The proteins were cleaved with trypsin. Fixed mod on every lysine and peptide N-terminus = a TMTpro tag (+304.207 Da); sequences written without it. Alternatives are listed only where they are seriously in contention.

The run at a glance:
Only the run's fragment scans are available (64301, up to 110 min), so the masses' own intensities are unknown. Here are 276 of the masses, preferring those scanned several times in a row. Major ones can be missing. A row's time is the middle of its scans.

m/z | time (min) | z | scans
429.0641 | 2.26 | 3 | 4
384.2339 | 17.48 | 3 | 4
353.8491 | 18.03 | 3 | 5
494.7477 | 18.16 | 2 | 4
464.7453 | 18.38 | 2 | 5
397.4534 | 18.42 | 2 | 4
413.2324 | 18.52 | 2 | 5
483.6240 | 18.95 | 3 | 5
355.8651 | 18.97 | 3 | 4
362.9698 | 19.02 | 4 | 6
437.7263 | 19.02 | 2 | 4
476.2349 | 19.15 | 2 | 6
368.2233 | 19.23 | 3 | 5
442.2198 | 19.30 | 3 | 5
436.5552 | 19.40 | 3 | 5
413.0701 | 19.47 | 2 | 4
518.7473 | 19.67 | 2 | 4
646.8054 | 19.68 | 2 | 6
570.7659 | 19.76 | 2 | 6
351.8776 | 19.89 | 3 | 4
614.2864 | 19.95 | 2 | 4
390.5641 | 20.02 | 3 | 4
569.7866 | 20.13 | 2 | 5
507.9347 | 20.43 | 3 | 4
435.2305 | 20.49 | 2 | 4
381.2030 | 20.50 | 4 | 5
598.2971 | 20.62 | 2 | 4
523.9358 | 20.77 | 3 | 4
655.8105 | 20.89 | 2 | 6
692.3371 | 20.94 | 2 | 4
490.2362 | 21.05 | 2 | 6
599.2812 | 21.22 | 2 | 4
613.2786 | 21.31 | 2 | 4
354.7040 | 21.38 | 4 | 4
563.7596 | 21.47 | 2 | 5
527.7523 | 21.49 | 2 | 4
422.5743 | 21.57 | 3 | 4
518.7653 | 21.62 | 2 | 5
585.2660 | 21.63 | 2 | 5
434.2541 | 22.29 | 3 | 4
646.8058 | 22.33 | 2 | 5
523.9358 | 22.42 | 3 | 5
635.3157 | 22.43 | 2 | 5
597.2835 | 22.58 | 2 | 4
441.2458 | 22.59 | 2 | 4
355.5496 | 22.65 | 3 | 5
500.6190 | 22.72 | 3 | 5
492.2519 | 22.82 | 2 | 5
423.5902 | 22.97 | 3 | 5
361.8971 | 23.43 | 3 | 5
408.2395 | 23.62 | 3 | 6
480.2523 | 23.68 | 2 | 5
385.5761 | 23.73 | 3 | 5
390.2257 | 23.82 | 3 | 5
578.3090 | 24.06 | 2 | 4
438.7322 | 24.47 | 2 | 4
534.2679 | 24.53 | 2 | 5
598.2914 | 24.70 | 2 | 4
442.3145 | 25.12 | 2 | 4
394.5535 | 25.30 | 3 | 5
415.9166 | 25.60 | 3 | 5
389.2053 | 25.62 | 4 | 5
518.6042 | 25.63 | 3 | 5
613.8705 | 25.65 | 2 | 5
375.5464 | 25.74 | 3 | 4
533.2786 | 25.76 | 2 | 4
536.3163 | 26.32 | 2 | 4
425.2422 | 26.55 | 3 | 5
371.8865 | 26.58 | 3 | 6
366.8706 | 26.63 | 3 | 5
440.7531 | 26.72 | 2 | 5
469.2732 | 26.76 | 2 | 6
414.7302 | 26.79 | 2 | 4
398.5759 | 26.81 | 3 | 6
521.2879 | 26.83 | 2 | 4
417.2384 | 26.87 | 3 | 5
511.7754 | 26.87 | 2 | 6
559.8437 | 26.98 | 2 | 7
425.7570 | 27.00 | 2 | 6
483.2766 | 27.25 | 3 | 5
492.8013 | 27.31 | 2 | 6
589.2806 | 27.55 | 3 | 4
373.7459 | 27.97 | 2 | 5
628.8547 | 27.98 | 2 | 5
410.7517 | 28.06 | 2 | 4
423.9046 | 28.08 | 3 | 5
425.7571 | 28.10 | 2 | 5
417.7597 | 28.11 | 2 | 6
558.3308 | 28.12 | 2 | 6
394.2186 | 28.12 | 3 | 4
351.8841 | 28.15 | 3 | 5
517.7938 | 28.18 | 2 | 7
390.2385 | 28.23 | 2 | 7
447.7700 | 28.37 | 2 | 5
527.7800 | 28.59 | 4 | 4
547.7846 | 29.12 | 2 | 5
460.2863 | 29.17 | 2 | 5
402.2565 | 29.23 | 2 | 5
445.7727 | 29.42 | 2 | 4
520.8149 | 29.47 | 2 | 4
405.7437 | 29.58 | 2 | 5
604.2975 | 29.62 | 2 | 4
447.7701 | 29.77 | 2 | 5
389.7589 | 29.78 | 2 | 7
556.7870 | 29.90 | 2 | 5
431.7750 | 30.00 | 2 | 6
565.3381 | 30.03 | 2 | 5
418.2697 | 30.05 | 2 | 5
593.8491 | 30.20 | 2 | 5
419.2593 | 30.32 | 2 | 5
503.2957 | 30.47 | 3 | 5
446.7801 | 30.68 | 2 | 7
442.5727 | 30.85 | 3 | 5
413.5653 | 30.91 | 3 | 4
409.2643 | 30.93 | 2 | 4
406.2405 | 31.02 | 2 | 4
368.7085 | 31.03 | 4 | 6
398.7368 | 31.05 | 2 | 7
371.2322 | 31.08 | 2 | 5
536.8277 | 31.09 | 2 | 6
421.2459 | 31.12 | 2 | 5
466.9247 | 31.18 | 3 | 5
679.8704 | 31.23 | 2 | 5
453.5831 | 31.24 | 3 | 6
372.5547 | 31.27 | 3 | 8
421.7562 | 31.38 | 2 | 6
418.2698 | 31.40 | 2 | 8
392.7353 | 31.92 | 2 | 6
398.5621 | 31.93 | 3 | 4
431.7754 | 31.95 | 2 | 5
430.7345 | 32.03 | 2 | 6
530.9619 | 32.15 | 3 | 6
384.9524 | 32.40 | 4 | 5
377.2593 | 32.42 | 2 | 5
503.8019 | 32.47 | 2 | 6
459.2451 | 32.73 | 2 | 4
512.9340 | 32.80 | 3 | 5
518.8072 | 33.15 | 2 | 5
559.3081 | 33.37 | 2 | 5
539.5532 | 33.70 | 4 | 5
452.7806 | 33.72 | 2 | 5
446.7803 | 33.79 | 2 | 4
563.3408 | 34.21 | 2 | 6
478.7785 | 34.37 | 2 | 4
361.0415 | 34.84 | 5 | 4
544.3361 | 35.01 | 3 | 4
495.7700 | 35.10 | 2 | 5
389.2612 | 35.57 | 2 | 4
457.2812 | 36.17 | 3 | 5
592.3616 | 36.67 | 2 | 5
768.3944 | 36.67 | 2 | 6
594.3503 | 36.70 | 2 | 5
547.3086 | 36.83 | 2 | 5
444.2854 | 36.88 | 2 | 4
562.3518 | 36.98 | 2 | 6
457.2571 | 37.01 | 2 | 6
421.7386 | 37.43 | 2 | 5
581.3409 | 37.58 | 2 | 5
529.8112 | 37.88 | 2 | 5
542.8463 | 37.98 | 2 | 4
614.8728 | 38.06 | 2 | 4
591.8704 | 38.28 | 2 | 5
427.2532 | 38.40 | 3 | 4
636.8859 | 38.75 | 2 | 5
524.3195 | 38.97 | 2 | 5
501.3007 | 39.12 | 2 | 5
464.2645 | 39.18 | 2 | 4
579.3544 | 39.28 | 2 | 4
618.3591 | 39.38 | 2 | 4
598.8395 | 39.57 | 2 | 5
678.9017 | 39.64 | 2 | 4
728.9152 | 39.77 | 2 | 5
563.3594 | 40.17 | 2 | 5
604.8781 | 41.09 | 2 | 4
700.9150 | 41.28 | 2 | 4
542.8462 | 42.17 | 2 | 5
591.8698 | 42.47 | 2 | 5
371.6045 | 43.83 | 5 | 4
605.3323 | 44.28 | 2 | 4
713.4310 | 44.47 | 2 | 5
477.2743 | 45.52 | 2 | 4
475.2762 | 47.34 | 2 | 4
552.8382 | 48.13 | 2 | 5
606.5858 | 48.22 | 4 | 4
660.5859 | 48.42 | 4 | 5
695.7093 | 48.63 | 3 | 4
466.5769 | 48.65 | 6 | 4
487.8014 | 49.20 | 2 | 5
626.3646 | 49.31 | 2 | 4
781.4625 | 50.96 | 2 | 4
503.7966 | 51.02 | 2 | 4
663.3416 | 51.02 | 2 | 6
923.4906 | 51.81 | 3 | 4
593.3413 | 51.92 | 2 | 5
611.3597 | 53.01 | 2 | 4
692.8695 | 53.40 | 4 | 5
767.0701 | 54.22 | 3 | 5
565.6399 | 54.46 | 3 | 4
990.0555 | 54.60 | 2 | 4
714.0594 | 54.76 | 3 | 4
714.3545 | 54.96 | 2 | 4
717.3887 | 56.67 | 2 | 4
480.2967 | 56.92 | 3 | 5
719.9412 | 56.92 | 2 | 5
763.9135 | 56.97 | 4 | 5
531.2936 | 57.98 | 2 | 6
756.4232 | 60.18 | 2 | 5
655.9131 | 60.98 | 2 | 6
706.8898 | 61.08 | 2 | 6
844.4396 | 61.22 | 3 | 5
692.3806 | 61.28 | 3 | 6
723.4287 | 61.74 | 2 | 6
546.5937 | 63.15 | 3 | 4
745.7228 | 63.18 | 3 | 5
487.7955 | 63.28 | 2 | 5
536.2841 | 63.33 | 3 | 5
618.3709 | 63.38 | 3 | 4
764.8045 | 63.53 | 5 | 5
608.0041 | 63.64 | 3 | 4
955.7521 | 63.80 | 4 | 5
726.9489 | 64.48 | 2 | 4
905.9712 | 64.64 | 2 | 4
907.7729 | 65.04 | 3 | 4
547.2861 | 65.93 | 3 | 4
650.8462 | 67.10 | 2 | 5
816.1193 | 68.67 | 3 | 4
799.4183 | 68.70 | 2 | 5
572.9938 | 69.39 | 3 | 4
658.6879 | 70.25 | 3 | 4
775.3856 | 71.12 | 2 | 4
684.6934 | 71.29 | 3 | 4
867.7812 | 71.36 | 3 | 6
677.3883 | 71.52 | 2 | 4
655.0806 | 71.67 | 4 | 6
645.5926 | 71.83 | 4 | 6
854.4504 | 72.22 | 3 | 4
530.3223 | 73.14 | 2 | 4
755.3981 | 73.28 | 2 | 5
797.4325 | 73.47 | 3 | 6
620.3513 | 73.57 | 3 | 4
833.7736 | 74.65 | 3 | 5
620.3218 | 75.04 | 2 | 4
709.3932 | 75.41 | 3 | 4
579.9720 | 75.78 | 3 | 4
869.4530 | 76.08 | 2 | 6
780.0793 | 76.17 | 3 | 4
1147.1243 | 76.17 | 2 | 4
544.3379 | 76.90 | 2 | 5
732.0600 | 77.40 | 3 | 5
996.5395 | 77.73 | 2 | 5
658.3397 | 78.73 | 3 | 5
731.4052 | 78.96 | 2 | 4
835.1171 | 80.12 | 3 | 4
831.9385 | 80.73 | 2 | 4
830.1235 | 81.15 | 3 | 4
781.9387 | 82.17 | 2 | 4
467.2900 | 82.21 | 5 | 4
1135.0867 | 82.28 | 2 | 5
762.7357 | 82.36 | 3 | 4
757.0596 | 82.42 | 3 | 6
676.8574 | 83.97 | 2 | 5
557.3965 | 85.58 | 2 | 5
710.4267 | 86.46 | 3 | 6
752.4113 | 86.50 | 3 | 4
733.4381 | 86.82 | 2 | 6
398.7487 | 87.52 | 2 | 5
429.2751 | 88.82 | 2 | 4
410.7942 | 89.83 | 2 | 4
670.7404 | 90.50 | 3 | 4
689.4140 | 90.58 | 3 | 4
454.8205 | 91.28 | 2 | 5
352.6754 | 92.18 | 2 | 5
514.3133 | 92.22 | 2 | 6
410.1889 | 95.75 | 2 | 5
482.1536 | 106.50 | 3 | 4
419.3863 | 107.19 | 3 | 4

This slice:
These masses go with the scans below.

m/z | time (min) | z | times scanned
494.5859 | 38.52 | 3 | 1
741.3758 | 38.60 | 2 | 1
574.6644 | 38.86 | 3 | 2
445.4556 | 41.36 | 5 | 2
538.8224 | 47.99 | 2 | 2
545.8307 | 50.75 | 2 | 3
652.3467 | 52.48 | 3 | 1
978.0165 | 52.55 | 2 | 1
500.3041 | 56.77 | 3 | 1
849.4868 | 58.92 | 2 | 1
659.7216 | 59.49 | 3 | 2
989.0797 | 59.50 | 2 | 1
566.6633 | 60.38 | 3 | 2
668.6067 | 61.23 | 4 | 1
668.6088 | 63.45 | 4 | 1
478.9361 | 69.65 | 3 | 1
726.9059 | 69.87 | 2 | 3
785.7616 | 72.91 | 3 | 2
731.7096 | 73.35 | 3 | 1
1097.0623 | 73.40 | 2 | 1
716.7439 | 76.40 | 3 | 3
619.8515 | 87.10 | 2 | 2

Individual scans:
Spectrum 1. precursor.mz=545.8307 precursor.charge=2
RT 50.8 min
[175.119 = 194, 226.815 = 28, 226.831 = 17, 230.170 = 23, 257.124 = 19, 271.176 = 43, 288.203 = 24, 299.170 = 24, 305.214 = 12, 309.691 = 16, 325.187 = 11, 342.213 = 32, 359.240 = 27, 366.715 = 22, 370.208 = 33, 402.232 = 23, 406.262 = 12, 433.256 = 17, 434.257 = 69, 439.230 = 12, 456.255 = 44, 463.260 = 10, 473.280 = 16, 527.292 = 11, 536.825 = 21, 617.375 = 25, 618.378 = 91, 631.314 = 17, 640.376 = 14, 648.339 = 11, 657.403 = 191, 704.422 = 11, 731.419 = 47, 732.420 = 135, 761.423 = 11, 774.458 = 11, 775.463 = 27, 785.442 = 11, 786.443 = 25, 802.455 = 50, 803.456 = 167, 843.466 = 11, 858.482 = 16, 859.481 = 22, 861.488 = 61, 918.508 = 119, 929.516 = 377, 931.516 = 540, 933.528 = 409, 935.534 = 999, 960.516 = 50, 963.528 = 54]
Top candidate: ELANAIR
Certainty: 98%
Runners-up: none in contention
Matched peaks:
  175.119 y1
  257.124 internal ANA
  271.176 y2-NH3
  288.203 y2
  299.170 internal LAN
  305.214 intact tag
  342.213 y3-NH3
  359.240 y3
  370.208 internal LANA
  406.262 a1
  434.257 b1
  456.255 y4-NH3
  473.280 y4
  527.292 y5-NH3
  536.825 precursor-H2O++
  618.378 b3
  640.376 y6-NH3
  657.403 y6
  704.422 a4
  732.420 b4
  775.463 a5
  785.442 b5-H2O
  803.456 b5

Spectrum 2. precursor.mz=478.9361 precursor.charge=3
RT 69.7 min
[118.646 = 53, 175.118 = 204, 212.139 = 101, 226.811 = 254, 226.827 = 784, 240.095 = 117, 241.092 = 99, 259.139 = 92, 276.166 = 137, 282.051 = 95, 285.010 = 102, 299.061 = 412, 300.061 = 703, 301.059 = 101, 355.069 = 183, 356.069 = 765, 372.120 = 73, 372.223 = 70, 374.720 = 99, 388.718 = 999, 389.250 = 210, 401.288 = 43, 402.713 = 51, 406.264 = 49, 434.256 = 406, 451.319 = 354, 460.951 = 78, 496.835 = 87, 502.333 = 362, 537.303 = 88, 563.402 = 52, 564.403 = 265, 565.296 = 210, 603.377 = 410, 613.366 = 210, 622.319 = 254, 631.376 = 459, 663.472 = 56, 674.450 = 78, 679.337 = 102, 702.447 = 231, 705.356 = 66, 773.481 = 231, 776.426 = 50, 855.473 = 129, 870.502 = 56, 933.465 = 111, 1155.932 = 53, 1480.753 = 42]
Top candidate: EMGT(-h2o)VELLTR
Certainty: 85%
Runners-up: none in contention
Matched peaks:
  175.118 y1
  259.139 y2-NH3
  276.166 y2
  372.223 y3-NH3
  389.250 y3
  406.264 a1
  434.256 b1
  502.333 y4
  537.303 a2
  565.296 b2
  613.366 y5-H2O
  622.319 b3
  631.376 y5
  705.356 b4
  870.502 y8
  933.465 b6

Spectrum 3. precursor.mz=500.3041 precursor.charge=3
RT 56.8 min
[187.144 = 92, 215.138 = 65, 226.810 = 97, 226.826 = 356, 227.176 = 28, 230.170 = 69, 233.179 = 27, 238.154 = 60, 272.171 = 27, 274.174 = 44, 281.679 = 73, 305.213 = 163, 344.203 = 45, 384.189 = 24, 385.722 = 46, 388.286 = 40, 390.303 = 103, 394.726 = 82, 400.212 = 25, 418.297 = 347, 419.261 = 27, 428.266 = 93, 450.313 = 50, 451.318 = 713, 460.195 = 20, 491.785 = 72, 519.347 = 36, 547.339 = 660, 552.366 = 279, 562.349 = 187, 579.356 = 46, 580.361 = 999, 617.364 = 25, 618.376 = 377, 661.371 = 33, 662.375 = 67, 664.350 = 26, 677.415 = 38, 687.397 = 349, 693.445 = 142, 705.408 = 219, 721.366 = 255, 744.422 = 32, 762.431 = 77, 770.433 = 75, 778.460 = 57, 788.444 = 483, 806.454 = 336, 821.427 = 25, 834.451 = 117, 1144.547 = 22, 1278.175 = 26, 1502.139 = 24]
Top candidate: IEASTIEK
Certainty: 99%
Runners-up: none in contention
Matched peaks:
  187.144 internal TI-CO
  215.138 internal TI
  281.679 y2-H2O++
  305.213 intact tag
  390.303 a1
  418.297 b1
  451.318 y1
  519.347 a2
  547.339 b2
  562.349 y2-H2O
  580.361 y2
  618.376 b3
  677.415 a4
  687.397 b4-H2O
  693.445 y3
  705.408 b4
  778.460 a5
  788.444 b5-H2O
  806.454 b5

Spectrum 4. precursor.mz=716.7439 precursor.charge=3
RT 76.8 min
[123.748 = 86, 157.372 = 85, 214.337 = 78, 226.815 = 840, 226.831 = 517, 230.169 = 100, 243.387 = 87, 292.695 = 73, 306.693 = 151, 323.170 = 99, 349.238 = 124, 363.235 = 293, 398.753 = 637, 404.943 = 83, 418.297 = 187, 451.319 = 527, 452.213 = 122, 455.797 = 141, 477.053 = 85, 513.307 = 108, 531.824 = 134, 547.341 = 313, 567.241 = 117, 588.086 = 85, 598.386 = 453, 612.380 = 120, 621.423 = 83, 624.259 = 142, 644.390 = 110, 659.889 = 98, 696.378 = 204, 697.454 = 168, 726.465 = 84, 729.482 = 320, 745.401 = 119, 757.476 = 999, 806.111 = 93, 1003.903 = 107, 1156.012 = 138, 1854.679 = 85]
Top candidate: IQ(deam)PLPPQEDGAVFK
Certainty: 99%
Runners-up: none in contention
Matched peaks:
  323.170 internal PPQ
  418.297 b1
  451.319 y1
  452.213 internal PPQE
  547.341 b2
  567.241 internal PPQED
  598.386 y2
  624.259 internal PPQEDG
  644.390 b3
  696.378 y10++
  697.454 y3
  729.482 a4
  757.476 b4

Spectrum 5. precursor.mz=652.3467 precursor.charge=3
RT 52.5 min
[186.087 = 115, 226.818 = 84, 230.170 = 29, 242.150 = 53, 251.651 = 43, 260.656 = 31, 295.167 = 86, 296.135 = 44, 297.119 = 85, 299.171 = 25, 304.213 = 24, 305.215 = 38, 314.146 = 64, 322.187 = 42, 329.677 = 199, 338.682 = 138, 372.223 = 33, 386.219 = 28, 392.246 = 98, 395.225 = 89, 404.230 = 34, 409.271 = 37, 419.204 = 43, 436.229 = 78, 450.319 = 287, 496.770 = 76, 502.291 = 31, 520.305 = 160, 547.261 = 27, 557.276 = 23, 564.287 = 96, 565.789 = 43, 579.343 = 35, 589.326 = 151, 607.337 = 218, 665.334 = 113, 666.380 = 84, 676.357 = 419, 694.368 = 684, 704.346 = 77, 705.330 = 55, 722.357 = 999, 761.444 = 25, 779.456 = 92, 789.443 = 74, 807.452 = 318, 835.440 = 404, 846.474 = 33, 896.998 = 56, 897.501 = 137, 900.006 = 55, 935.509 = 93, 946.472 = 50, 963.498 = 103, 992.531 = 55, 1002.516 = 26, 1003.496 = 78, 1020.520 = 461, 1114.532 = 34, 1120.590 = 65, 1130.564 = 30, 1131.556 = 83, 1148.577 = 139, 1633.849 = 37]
Top candidate: SQSSLQGQIGTQNFR
Certainty: 60%
Runners-up: SQSSLQGQLGTQNFR, 40%
The I/L forms fit the peaks equally well.
Matched peaks, taking the likeliest candidate:
  186.087 internal QG
  242.150 internal LQ
  299.171 internal LQG
  305.215 intact tag
  314.146 internal QGQ
  322.187 y2
  392.246 b1
  419.204 y3-NH3
  436.229 y3
  502.291 b2-H2O
  520.305 b2
  547.261 y4-NH3
  564.287 y4
  565.789 y10-H2O++
  579.343 a3
  589.326 b3-H2O
  607.337 b3
  665.334 y5
  676.357 b4-H2O
  694.368 b4
  704.346 y6-H2O
  705.330 y6-NH3
  722.357 y6
  779.456 a5
  789.443 b5-H2O
  807.452 b5
  835.440 y7
  935.509 b6
  946.472 y8-NH3
  963.498 y8
  992.531 b7
  1002.516 y9-H2O
  1003.496 y9-NH3
  1020.520 y9
  1120.590 b8
  1130.564 y10-H2O
  1131.556 y10-NH3
  1148.577 y10
  1633.849 b13

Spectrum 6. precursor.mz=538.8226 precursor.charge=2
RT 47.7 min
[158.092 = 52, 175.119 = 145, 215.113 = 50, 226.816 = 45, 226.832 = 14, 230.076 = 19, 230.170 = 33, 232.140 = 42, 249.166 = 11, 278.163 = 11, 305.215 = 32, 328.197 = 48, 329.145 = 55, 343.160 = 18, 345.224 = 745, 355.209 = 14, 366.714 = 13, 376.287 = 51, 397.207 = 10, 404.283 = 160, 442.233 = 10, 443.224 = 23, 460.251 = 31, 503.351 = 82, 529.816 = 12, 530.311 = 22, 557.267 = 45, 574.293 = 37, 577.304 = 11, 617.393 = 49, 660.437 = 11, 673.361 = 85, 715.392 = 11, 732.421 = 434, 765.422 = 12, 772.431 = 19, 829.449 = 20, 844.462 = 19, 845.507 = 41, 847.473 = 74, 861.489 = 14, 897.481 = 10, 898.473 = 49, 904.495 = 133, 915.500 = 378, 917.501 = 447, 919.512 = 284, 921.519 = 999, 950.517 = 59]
Top candidate: VVNDLGR
Certainty: 99%
Runners-up: none in contention
Matched peaks:
  158.092 y1-NH3
  175.119 y1
  215.113 y2-NH3
  230.076 internal ND
  232.140 y2
  305.215 intact tag
  328.197 y3-NH3
  329.145 internal VND
  343.160 internal NDL
  345.224 y3
  376.287 a1
  404.283 b1
  443.224 y4-NH3
  460.251 y4
  503.351 b2
  529.816 precursor-H2O++
  530.311 precursor-NH3++
  557.267 y5-NH3
  574.293 y5
  617.393 b3
  673.361 y6
  715.392 b4-NH3
  732.421 b4
  845.507 b5

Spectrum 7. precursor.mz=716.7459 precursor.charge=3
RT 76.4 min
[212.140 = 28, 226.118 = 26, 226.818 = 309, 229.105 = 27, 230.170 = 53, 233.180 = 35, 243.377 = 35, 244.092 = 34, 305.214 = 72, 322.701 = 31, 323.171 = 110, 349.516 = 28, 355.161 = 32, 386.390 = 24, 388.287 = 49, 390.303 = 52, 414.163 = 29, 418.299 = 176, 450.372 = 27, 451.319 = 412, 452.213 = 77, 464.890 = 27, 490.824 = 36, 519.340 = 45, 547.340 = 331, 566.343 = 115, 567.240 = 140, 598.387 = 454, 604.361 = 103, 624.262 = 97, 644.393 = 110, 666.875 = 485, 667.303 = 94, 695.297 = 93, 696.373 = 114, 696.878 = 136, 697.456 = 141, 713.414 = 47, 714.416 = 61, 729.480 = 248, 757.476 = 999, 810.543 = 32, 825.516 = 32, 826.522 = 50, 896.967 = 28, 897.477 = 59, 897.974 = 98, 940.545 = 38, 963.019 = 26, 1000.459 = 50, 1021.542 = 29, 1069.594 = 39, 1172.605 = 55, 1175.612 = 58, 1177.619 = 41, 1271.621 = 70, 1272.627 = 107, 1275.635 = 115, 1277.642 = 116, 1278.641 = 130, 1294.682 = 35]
The same precursor as scan 4 and at about the same time. Recurring here: scan 4's b1, b2, b3, b4, y1, y2, y3 and y10++.
Top candidate: IQ(deam)PLPPQEDGAVFK
Certainty: 99%
Runners-up: none in contention
Matched peaks:
  226.118 internal PQ
  244.092 internal DGA
  305.214 intact tag
  323.171 internal PPQ
  355.161 internal PQE
  390.303 a1
  418.299 b1
  451.319 y1
  452.213 internal PPQE
  519.340 a2
  547.340 b2
  567.240 internal PPQED
  598.387 y2
  624.262 internal PPQEDG
  644.393 b3
  696.373 y10++
  696.878 y10++ isotope
  697.456 y3
  729.480 a4
  757.476 b4
  825.516 y5
  940.545 y6
  1069.594 y7
  1294.682 y9

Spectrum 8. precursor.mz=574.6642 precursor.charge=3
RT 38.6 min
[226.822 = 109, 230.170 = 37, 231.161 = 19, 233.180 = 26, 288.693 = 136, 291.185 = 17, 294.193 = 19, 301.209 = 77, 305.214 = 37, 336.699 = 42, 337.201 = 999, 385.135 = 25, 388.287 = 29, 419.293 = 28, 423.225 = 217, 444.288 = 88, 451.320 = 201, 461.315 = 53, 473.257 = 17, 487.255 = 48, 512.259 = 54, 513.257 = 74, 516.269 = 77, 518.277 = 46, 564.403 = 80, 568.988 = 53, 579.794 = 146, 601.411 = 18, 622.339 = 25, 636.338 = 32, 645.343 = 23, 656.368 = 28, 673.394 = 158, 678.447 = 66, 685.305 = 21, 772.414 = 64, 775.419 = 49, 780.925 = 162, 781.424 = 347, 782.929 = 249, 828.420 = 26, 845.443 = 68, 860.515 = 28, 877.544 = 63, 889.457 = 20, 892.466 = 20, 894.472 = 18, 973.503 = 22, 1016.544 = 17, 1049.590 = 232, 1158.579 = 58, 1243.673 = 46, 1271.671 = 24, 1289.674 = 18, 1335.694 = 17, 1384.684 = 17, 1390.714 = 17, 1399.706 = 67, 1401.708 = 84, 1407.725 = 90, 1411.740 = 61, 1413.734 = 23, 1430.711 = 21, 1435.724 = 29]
Top candidate: RPN(deam)GDQANLK
Certainty: 99%
Runners-up: none in contention
Matched peaks:
  231.161 b1++
  305.214 intact tag
  337.201 b3++
  385.135 internal PN(deam)GD
  423.225 b5++
  451.320 y1
  461.315 b1
  487.255 b6++
  564.403 y2
  568.988 precursor-NH3+++
  579.794 b8++
  622.339 y9-H2O++
  636.338 b9++
  656.368 b3-NH3
  673.394 b3
  678.447 y3
  828.420 b5-NH3
  845.443 b5
  860.515 y5-NH3
  877.544 y5
  973.503 b6
  1049.590 y7
  1158.579 b8
  1243.673 a9
  1271.671 b9

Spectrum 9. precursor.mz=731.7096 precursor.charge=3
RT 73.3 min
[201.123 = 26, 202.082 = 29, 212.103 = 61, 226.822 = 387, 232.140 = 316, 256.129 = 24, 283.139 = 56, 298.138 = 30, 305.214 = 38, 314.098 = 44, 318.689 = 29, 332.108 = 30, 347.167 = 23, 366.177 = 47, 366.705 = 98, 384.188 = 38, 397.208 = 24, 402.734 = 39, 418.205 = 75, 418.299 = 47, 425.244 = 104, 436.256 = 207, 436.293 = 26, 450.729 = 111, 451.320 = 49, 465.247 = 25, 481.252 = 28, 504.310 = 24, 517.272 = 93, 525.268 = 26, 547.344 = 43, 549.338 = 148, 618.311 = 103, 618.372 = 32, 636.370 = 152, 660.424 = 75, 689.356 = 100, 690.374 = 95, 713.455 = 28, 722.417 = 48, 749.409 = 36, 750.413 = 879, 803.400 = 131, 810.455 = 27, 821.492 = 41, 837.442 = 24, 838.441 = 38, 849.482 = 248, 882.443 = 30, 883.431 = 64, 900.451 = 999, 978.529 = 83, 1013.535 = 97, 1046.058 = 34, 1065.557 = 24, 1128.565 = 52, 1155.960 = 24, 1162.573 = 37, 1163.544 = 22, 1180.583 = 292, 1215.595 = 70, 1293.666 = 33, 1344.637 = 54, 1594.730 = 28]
Top candidate: MLSNVESDLPNATVADGR
Certainty: 99%
Runners-up: none in contention
Matched peaks:
  201.123 internal LS
  202.082 internal SN
  212.103 internal PN
  232.140 y2
  283.139 internal PNA
  305.214 intact tag
  314.098 internal ESD-H2O
  332.108 internal ESD
  347.167 y3
  384.188 internal PNAT
  418.205 y4
  436.256 b1
  450.729 y9++
  517.272 y5
  549.338 b2
  636.370 b3
  689.356 y7
  722.417 a4
  750.413 b4
  803.400 y8
  821.492 a5
  849.482 b5
  882.443 y9-H2O
  883.431 y9-NH3
  900.451 y9
  978.529 b6
  1013.535 y10
  1065.557 b7
  1128.565 y11
  1162.573 b8-H2O
  1180.583 b8
  1215.595 y12
  1293.666 b9
  1344.637 y13

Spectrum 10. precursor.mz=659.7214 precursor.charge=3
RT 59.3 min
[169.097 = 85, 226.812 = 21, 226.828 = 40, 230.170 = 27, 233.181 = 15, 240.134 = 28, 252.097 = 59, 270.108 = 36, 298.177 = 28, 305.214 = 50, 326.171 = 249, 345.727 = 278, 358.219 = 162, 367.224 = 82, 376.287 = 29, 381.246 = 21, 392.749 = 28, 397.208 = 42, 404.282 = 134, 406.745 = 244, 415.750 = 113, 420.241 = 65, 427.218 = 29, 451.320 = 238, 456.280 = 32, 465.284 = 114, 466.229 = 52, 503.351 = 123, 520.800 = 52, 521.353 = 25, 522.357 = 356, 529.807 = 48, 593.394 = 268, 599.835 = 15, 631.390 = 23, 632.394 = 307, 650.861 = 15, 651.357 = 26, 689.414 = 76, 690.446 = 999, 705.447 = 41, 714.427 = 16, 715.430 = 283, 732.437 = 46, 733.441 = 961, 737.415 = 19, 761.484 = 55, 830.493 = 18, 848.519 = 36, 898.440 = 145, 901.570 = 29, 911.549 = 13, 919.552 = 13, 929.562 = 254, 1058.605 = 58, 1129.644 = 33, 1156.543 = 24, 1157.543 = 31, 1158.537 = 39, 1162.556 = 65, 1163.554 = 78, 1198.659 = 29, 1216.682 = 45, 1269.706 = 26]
Top candidate: VVETPVEASAPAAK
Certainty: 99%
Runners-up: none in contention
Matched peaks:
  169.097 internal AP
  240.134 internal APA
  298.177 internal TPV
  305.214 intact tag
  326.171 internal PVE
  345.727 y4++
  376.287 a1
  381.246 y5++
  397.208 internal PVEA
  404.282 b1
  427.218 internal VETP
  451.320 y1
  503.351 b2
  522.357 y2
  593.394 y3
  632.394 b3
  690.446 y4
  705.447 a4
  715.430 b4-H2O
  733.441 b4
  761.484 y5
  830.493 b5
  848.519 y6
  901.570 a6
  911.549 b6-H2O
  919.552 y7
  929.562 b6
  1058.605 b7
  1129.644 b8
  1198.659 b9-H2O
  1216.682 b9
  1269.706 b10-H2O

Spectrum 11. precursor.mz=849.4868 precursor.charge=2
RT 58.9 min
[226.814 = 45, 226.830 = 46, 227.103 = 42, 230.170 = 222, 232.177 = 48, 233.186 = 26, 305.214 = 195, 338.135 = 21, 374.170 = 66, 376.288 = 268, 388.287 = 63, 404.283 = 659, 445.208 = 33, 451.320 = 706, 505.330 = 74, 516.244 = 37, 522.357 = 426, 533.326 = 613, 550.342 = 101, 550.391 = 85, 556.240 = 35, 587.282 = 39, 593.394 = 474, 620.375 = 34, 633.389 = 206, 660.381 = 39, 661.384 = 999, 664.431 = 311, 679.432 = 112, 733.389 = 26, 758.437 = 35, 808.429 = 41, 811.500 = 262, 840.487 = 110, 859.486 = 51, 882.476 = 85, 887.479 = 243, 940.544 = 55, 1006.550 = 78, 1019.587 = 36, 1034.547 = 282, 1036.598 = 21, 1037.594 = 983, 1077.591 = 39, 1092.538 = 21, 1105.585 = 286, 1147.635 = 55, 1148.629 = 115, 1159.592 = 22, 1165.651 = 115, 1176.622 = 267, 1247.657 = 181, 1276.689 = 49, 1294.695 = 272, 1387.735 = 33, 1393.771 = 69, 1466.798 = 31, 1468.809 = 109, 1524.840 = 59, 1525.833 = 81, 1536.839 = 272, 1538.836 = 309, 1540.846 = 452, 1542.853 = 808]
Top candidate: VQ(deam)QPEFAAAK
Certainty: 99%
Runners-up: none in contention
Matched peaks:
  227.103 internal PE
  305.214 intact tag
  374.170 internal PEF
  376.288 a1
  404.283 b1
  445.208 internal PEFA
  451.320 y1
  505.330 a2
  516.244 internal PEFAA
  522.357 y2
  533.326 b2
  587.282 internal PEFAAA
  593.394 y3
  633.389 a3
  661.384 b3
  664.431 y4
  758.437 b4
  811.500 y5
  840.487 precursor-H2O++
  859.486 a5
  887.479 b5
  940.544 y6
  1006.550 a6
  1019.587 y7-H2O
  1034.547 b6
  1037.594 y7
  1077.591 a7
  1105.585 b7
  1147.635 y8-H2O
  1148.629 y8-NH3
  1159.592 b8-NH3
  1165.651 y8
  1176.622 b8
  1247.657 b9
  1276.689 y9-H2O
  1294.695 y9

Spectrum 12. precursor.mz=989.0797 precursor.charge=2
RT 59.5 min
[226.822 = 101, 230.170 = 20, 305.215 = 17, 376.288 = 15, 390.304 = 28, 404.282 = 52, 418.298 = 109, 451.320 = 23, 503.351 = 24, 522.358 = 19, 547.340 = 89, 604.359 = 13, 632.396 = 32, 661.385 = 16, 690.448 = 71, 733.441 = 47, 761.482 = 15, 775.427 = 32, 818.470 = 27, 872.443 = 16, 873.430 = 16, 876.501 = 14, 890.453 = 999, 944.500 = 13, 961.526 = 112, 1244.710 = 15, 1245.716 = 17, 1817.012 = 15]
Same neutral mass as scan 10, in a different charge state and at about the same time. Shared peaks include that scan's b1, b2, b3, b4, y1, y2, y4 and y5.
Top candidate: VVETPVEASAPAAK
Certainty: 99%
Runners-up: none in contention
Matched peaks:
  305.215 intact tag
  376.288 a1
  404.282 b1
  451.320 y1
  503.351 b2
  522.358 y2
  632.396 b3
  690.448 y4
  733.441 b4
  761.482 y5
  1244.710 y10
  1245.716 y10 isotope

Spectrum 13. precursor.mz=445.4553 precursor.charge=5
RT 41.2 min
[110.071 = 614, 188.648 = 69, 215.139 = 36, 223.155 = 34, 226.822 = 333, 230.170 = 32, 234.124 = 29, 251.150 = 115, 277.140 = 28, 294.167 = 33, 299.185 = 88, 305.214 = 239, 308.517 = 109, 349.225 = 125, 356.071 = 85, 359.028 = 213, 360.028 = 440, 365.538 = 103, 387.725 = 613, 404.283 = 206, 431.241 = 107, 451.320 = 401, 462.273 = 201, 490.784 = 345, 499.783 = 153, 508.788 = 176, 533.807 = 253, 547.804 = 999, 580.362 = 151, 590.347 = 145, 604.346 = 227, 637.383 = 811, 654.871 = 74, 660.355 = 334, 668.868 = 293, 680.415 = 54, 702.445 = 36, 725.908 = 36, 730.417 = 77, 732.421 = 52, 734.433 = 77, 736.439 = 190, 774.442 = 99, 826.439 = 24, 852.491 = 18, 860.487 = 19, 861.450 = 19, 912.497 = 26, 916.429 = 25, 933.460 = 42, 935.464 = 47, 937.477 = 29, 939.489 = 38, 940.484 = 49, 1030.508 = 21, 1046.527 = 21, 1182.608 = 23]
Top candidate: VHRPEGNLEIHGEK
Certainty: 99%
Runners-up: none in contention
Matched peaks:
  110.071 imm H
  223.155 internal IH-CO
  251.150 internal IH
  294.167 internal HR
  305.214 intact tag
  308.517 b5+++
  349.225 b3++
  365.538 b7+++
  387.725 y4++
  404.283 b1
  451.320 y1
  462.273 b5++
  490.784 b6++
  499.783 y6-H2O++
  508.788 y6++
  547.804 b7++
  580.362 y2
  604.346 b8++
  637.383 y3
  660.355 b9-NH3++
  668.868 b9++
  680.415 b3-NH3
  774.442 y4

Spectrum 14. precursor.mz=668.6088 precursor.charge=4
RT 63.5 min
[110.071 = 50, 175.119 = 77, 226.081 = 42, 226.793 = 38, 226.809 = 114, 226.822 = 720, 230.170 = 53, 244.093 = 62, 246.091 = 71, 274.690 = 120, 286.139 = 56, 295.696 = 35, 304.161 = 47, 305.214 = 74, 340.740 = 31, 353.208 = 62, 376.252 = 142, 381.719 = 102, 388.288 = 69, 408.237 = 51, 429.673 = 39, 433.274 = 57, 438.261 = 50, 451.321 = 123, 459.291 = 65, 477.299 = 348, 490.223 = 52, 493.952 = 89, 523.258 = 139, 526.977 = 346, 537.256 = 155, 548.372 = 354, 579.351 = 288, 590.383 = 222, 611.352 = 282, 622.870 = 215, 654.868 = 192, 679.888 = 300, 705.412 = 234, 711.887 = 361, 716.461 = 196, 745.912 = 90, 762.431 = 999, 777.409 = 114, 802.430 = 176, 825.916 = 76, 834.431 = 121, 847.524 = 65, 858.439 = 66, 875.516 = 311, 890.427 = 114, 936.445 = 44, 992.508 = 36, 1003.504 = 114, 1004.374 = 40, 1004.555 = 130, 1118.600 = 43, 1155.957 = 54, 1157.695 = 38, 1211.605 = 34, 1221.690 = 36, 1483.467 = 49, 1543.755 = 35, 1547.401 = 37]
Top candidate: ATIDGLENMNSPEM(ox)VAAKR
Certainty: 99%
Runners-up: none in contention
Matched peaks:
  175.119 y1
  226.081 internal EN-H2O
  226.822 y3+++
  244.093 internal EN
  246.091 internal NM
  286.139 internal IDG
  305.214 intact tag
  376.252 b1
  459.291 b2-H2O
  477.299 b2
  579.351 y8-CH4SO++
  590.383 b3
  611.352 y8++
  622.870 y9-CH4SO++
  654.868 y9++
  679.888 y10-CH4SO++
  705.412 b4
  711.887 y10++
  762.431 b5
  777.409 y11++
  802.430 y12-CH4SO++
  825.916 y12-NH3++
  834.431 y12++
  847.524 a6
  875.516 b6
  1004.555 b7
  1118.600 b8
  1157.695 y8-CH4SO
  1221.690 y8

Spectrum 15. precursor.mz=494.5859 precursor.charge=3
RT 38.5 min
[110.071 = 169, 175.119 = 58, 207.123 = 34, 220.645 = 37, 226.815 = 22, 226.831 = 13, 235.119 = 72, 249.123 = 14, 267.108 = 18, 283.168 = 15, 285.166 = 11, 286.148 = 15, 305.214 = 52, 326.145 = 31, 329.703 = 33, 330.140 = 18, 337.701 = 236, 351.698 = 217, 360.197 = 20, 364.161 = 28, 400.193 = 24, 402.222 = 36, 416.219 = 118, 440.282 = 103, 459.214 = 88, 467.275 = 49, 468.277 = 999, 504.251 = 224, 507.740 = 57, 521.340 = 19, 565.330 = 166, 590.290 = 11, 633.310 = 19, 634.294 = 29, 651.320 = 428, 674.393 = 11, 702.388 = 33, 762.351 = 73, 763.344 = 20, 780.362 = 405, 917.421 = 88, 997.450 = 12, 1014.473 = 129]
Top candidate: YPHEFSGGQR
Certainty: 99%
Runners-up: none in contention
Matched peaks:
  110.071 imm H
  175.119 y1
  207.123 internal PH-CO
  235.119 internal PH
  267.108 internal HE
  285.166 y2-H2O
  286.148 y2-NH3
  305.214 intact tag
  330.140 internal SGGQ
  351.698 b3++
  360.197 y3
  364.161 internal PHE
  400.193 y4-NH3
  416.219 b4++
  440.282 a1
  459.214 y8++
  468.277 b1
  504.251 y5
  507.740 y9++
  565.330 b2
  590.290 b8++
  633.310 y6-H2O
  634.294 y6-NH3
  651.320 y6
  674.393 a3
  702.388 b3
  762.351 y7-H2O
  780.362 y7
  917.421 y8
  997.450 y9-NH3
  1014.473 y9

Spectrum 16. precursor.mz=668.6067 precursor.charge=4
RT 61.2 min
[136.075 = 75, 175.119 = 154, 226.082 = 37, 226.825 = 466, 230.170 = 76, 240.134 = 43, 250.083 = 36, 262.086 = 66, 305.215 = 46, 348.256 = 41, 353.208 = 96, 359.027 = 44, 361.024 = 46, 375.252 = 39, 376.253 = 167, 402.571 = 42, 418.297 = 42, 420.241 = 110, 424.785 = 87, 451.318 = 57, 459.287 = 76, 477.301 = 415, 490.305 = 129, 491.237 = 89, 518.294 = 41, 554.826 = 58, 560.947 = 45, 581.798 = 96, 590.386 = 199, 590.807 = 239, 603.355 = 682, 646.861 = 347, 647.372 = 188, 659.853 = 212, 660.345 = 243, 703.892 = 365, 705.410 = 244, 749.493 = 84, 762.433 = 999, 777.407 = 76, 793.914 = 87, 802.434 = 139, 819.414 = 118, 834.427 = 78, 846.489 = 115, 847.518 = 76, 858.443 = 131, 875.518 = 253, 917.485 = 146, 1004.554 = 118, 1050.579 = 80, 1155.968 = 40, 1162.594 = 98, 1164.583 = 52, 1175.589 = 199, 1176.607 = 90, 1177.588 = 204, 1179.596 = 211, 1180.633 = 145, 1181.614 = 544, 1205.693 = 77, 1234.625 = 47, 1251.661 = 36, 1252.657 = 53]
Same precursor as scan 14, but 2 min earlier. A modification may sit on another residue here, which would move the fragments between the two sites. Recurring here: scan 14's b4, b5, b6, b7, y1, y3+++, y11++ and y12++.
Top candidate: ATIDGLENM(ox)NSPEMVAAKR
Certainty: 99%
Runners-up: none in contention
Matched peaks:
  175.119 y1
  226.825 y3+++
  262.086 internal NM(ox)
  305.215 intact tag
  348.256 a1
  375.252 y4++
  376.253 b1
  402.571 y8+++
  424.785 y5++
  459.287 b2-H2O
  477.301 b2
  490.305 y6++
  554.826 y7++
  590.386 b3
  603.355 y8++
  646.861 y9++
  703.892 y10++
  705.410 b4
  749.493 y4
  762.433 b5
  777.407 y11++
  802.434 y12-CH4SO++
  834.427 y12++
  847.518 a6
  875.518 b6
  1004.554 b7
  1205.693 y8

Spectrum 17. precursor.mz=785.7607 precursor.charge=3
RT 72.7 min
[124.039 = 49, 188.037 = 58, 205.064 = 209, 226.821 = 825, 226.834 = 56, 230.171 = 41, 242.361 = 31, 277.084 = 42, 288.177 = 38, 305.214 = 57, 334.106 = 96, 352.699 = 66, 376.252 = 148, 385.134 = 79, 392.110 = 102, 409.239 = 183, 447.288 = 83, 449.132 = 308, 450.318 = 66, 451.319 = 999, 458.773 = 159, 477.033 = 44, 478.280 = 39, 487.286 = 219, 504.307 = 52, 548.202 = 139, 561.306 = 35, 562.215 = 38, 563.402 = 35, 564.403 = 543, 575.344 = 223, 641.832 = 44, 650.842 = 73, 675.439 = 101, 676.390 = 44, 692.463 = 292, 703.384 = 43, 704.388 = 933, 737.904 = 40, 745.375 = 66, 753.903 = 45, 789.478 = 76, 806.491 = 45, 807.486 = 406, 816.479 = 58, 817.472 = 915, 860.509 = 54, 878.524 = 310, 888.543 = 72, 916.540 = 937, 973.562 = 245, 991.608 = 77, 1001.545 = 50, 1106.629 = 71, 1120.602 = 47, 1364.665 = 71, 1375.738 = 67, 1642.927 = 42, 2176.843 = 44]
Top candidate: AAGAELVGM(ox)EDLADQIK
Certainty: 99%
Runners-up: none in contention
Matched peaks:
  205.064 internal GM(ox)
  277.084 internal M(ox)E
  305.214 intact tag
  334.106 internal GM(ox)E
  376.252 b1
  392.110 internal M(ox)ED
  447.288 b2
  449.132 internal GM(ox)ED
  451.319 y1
  504.307 b3
  564.403 y2
  575.344 b4
  675.439 y3-NH3
  676.390 a5
  692.463 y3
  704.388 b5
  789.478 y4-H2O
  807.486 y4
  817.472 b6
  860.509 y5-H2O
  878.524 y5
  888.543 a7
  916.540 b7
  973.562 b8
  991.608 y6
  1106.629 y7
  1120.602 b9
  1364.665 b11
  1375.738 y10-CH4SO

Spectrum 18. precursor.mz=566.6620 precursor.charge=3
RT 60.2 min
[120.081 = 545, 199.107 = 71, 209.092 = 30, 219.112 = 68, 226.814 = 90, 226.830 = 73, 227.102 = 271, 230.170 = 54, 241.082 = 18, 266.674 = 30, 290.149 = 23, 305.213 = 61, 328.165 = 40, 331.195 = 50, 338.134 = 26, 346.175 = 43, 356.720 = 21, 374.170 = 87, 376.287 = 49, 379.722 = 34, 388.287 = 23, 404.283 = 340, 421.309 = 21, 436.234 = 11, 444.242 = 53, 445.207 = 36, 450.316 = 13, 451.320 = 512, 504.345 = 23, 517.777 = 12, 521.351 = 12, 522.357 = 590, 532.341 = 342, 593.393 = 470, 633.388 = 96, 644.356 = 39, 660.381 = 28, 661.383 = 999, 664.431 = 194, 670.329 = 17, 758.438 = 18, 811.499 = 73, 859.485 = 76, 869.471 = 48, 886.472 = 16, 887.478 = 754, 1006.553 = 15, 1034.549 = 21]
Same neutral mass as scan 11, in a different charge state. A modification may sit on another residue here, which would move the fragments between the two sites. Recurring here: that scan's b4, b5, b6, y1, y2, y3, y4 and y5.
Top candidate: VQQ(deam)PEFAAAK
Certainty: 99%
Runners-up: none in contention
Matched peaks:
  120.081 imm F
  199.107 internal Q(deam)P-CO
  219.112 internal FA
  227.102 internal Q(deam)P
  290.149 internal FAA
  305.213 intact tag
  374.170 internal PEF
  376.287 a1
  404.283 b1
  445.207 internal PEFA
  451.320 y1
  504.345 a2
  522.357 y2
  532.341 b2
  593.393 y3
  633.388 a3
  644.356 b3-NH3
  661.383 b3
  664.431 y4
  758.438 b4
  811.499 y5
  859.485 a5
  869.471 b5-H2O
  887.478 b5
  1006.553 a6
  1034.549 b6

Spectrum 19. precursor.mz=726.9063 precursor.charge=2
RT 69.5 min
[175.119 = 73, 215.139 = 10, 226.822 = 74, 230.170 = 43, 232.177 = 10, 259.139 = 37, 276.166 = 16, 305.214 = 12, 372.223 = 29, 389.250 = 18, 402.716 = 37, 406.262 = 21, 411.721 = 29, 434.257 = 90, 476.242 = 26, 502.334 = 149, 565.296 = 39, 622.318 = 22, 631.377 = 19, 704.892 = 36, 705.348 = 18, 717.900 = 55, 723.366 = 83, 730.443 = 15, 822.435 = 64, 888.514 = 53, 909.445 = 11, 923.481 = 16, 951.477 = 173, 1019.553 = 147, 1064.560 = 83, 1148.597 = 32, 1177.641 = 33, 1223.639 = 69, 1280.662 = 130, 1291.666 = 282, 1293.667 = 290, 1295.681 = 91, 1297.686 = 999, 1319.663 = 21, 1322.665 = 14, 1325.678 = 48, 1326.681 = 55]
Relative to scan 2, this peptide measures about 18.01 Da heavier. The peaks in common include that scan's b1, b2, b3, y1, y2, y3, y4 and y5. Shifted by that mass: scan 2's b4 to 723.366, b6 to 951.477, y8 to 888.514.
Top candidate: EMGTVELLTR
Certainty: 99%
Runners-up: none in contention
Matched peaks:
  175.119 y1
  259.139 y2-NH3
  276.166 y2
  305.214 intact tag
  372.223 y3-NH3
  389.250 y3
  406.262 a1
  434.257 b1
  502.334 y4
  565.296 b2
  622.318 b3
  631.377 y5
  705.348 b4-H2O
  717.900 precursor-H2O++
  723.366 b4
  730.443 y6
  822.435 b5
  888.514 y8
  923.481 a6
  951.477 b6
  1019.553 y9
  1064.560 b7
  1177.641 b8

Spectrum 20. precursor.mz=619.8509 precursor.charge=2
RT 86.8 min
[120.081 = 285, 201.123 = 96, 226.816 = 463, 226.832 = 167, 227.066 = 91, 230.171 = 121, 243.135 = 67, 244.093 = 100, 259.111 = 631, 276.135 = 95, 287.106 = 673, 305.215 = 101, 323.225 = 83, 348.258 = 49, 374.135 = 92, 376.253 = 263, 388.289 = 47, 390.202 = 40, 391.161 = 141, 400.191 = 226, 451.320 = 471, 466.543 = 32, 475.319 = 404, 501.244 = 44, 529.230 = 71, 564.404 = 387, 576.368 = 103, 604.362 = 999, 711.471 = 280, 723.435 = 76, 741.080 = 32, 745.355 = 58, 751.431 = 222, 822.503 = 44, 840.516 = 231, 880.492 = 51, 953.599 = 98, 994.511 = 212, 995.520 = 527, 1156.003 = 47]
Top candidate: unassigned

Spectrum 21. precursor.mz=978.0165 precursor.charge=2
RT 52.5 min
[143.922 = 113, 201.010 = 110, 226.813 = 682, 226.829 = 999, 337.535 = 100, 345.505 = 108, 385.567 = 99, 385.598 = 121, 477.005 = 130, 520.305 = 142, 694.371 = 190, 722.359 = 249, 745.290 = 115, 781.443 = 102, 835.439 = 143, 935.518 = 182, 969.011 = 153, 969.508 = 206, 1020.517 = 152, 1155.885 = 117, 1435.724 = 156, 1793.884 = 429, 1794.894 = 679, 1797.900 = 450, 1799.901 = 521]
Top candidate: SQSSLQGQIGTQNFR
Certainty: 55%
Runners-up: SQSSLQGQLGTQNFR, 35%
The I/L forms fit the peaks equally well.
Matched peaks, taking the likeliest candidate:
  520.305 b2
  694.371 b4
  722.359 y6
  835.439 y7
  935.518 b6
  969.011 precursor-H2O++
  969.508 precursor-NH3++
  1020.517 y9
  1435.724 y13

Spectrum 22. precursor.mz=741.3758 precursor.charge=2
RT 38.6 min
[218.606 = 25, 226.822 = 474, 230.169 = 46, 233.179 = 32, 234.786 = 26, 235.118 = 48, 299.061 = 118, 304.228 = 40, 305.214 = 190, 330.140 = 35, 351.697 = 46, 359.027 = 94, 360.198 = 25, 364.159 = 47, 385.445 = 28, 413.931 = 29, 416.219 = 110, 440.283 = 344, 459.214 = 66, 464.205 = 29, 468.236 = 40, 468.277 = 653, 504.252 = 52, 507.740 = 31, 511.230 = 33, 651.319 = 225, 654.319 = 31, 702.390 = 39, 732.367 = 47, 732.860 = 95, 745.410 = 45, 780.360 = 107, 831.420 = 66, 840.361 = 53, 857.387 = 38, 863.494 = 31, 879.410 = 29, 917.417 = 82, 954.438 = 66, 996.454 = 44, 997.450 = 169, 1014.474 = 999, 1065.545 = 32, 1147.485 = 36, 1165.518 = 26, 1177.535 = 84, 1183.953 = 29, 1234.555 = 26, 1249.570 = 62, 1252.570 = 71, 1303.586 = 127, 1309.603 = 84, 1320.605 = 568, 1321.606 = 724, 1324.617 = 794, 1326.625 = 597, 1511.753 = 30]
The same neutral mass as scan 15, at another charge and at about the same time. Shared peaks include scan 15's y3, y5, y6, y7, y8, y8++, y9 and y9++.
Top candidate: YPHEFSGGQR
Certainty: 99%
Runners-up: none in contention
Matched peaks:
  305.214 intact tag
  330.140 internal SGGQ
  360.198 y3
  364.159 internal PHE
  440.283 a1
  459.214 y8++
  468.277 b1
  504.252 y5
  507.740 y9++
  511.230 internal PHEF
  651.319 y6
  654.319 b9++
  702.390 b3
  732.367 precursor-H2O++
  732.860 precursor-NH3++
  780.360 y7
  917.417 y8
  996.454 y9-H2O
  997.450 y9-NH3
  1014.474 y9

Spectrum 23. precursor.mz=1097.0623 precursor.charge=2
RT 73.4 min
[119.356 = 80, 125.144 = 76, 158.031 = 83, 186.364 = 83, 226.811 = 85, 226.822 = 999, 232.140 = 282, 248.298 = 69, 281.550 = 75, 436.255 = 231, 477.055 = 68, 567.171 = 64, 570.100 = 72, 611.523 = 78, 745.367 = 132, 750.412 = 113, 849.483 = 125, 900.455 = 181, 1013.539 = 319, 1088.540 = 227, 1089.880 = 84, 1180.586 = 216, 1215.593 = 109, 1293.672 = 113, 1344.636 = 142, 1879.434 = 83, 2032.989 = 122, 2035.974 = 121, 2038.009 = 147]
Same neutral mass as scan 9, at another charge and at about the same time. Recurring here: scan 9's b5, b8, b9, y2, y9, y10, y12 and y13.
Top candidate: MLSNVESDLPNATVADGR
Certainty: 90%
Runners-up: none in contention
Matched peaks:
  232.140 y2
  436.255 b1
  750.412 b4
  849.483 b5
  900.455 y9
  1013.539 y10
  1088.540 precursor-NH3++
  1180.586 b8
  1215.593 y12
  1293.672 b9
  1344.636 y13

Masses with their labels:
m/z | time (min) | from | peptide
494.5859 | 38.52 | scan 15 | YPHEFSGGQR
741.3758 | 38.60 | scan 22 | YPHEFSGGQR
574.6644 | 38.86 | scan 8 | RPN(deam)GDQANLK
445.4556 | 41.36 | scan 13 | VHRPEGNLEIHGEK
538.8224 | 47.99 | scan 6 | VVNDLGR
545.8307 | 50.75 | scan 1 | ELANAIR
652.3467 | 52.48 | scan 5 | SQSSLQGQIGTQNFR (I or L uncertain)
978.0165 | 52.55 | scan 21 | SQSSLQGQIGTQNFR (I or L uncertain)
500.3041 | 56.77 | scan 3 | IEASTIEK
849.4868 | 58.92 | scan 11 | VQ(deam)QPEFAAAK
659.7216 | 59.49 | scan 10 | VVETPVEASAPAAK
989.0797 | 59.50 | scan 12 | VVETPVEASAPAAK
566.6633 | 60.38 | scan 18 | VQQ(deam)PEFAAAK
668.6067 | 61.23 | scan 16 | ATIDGLENM(ox)NSPEMVAAKR
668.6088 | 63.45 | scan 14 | ATIDGLENMNSPEM(ox)VAAKR
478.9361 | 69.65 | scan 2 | EMGT(-h2o)VELLTR
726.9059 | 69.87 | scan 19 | EMGTVELLTR
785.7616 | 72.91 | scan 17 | AAGAELVGM(ox)EDLADQIK
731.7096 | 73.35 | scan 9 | MLSNVESDLPNATVADGR
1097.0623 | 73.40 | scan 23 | MLSNVESDLPNATVADGR
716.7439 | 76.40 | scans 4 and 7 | IQ(deam)PLPPQEDGAVFK
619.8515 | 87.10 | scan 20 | not assigned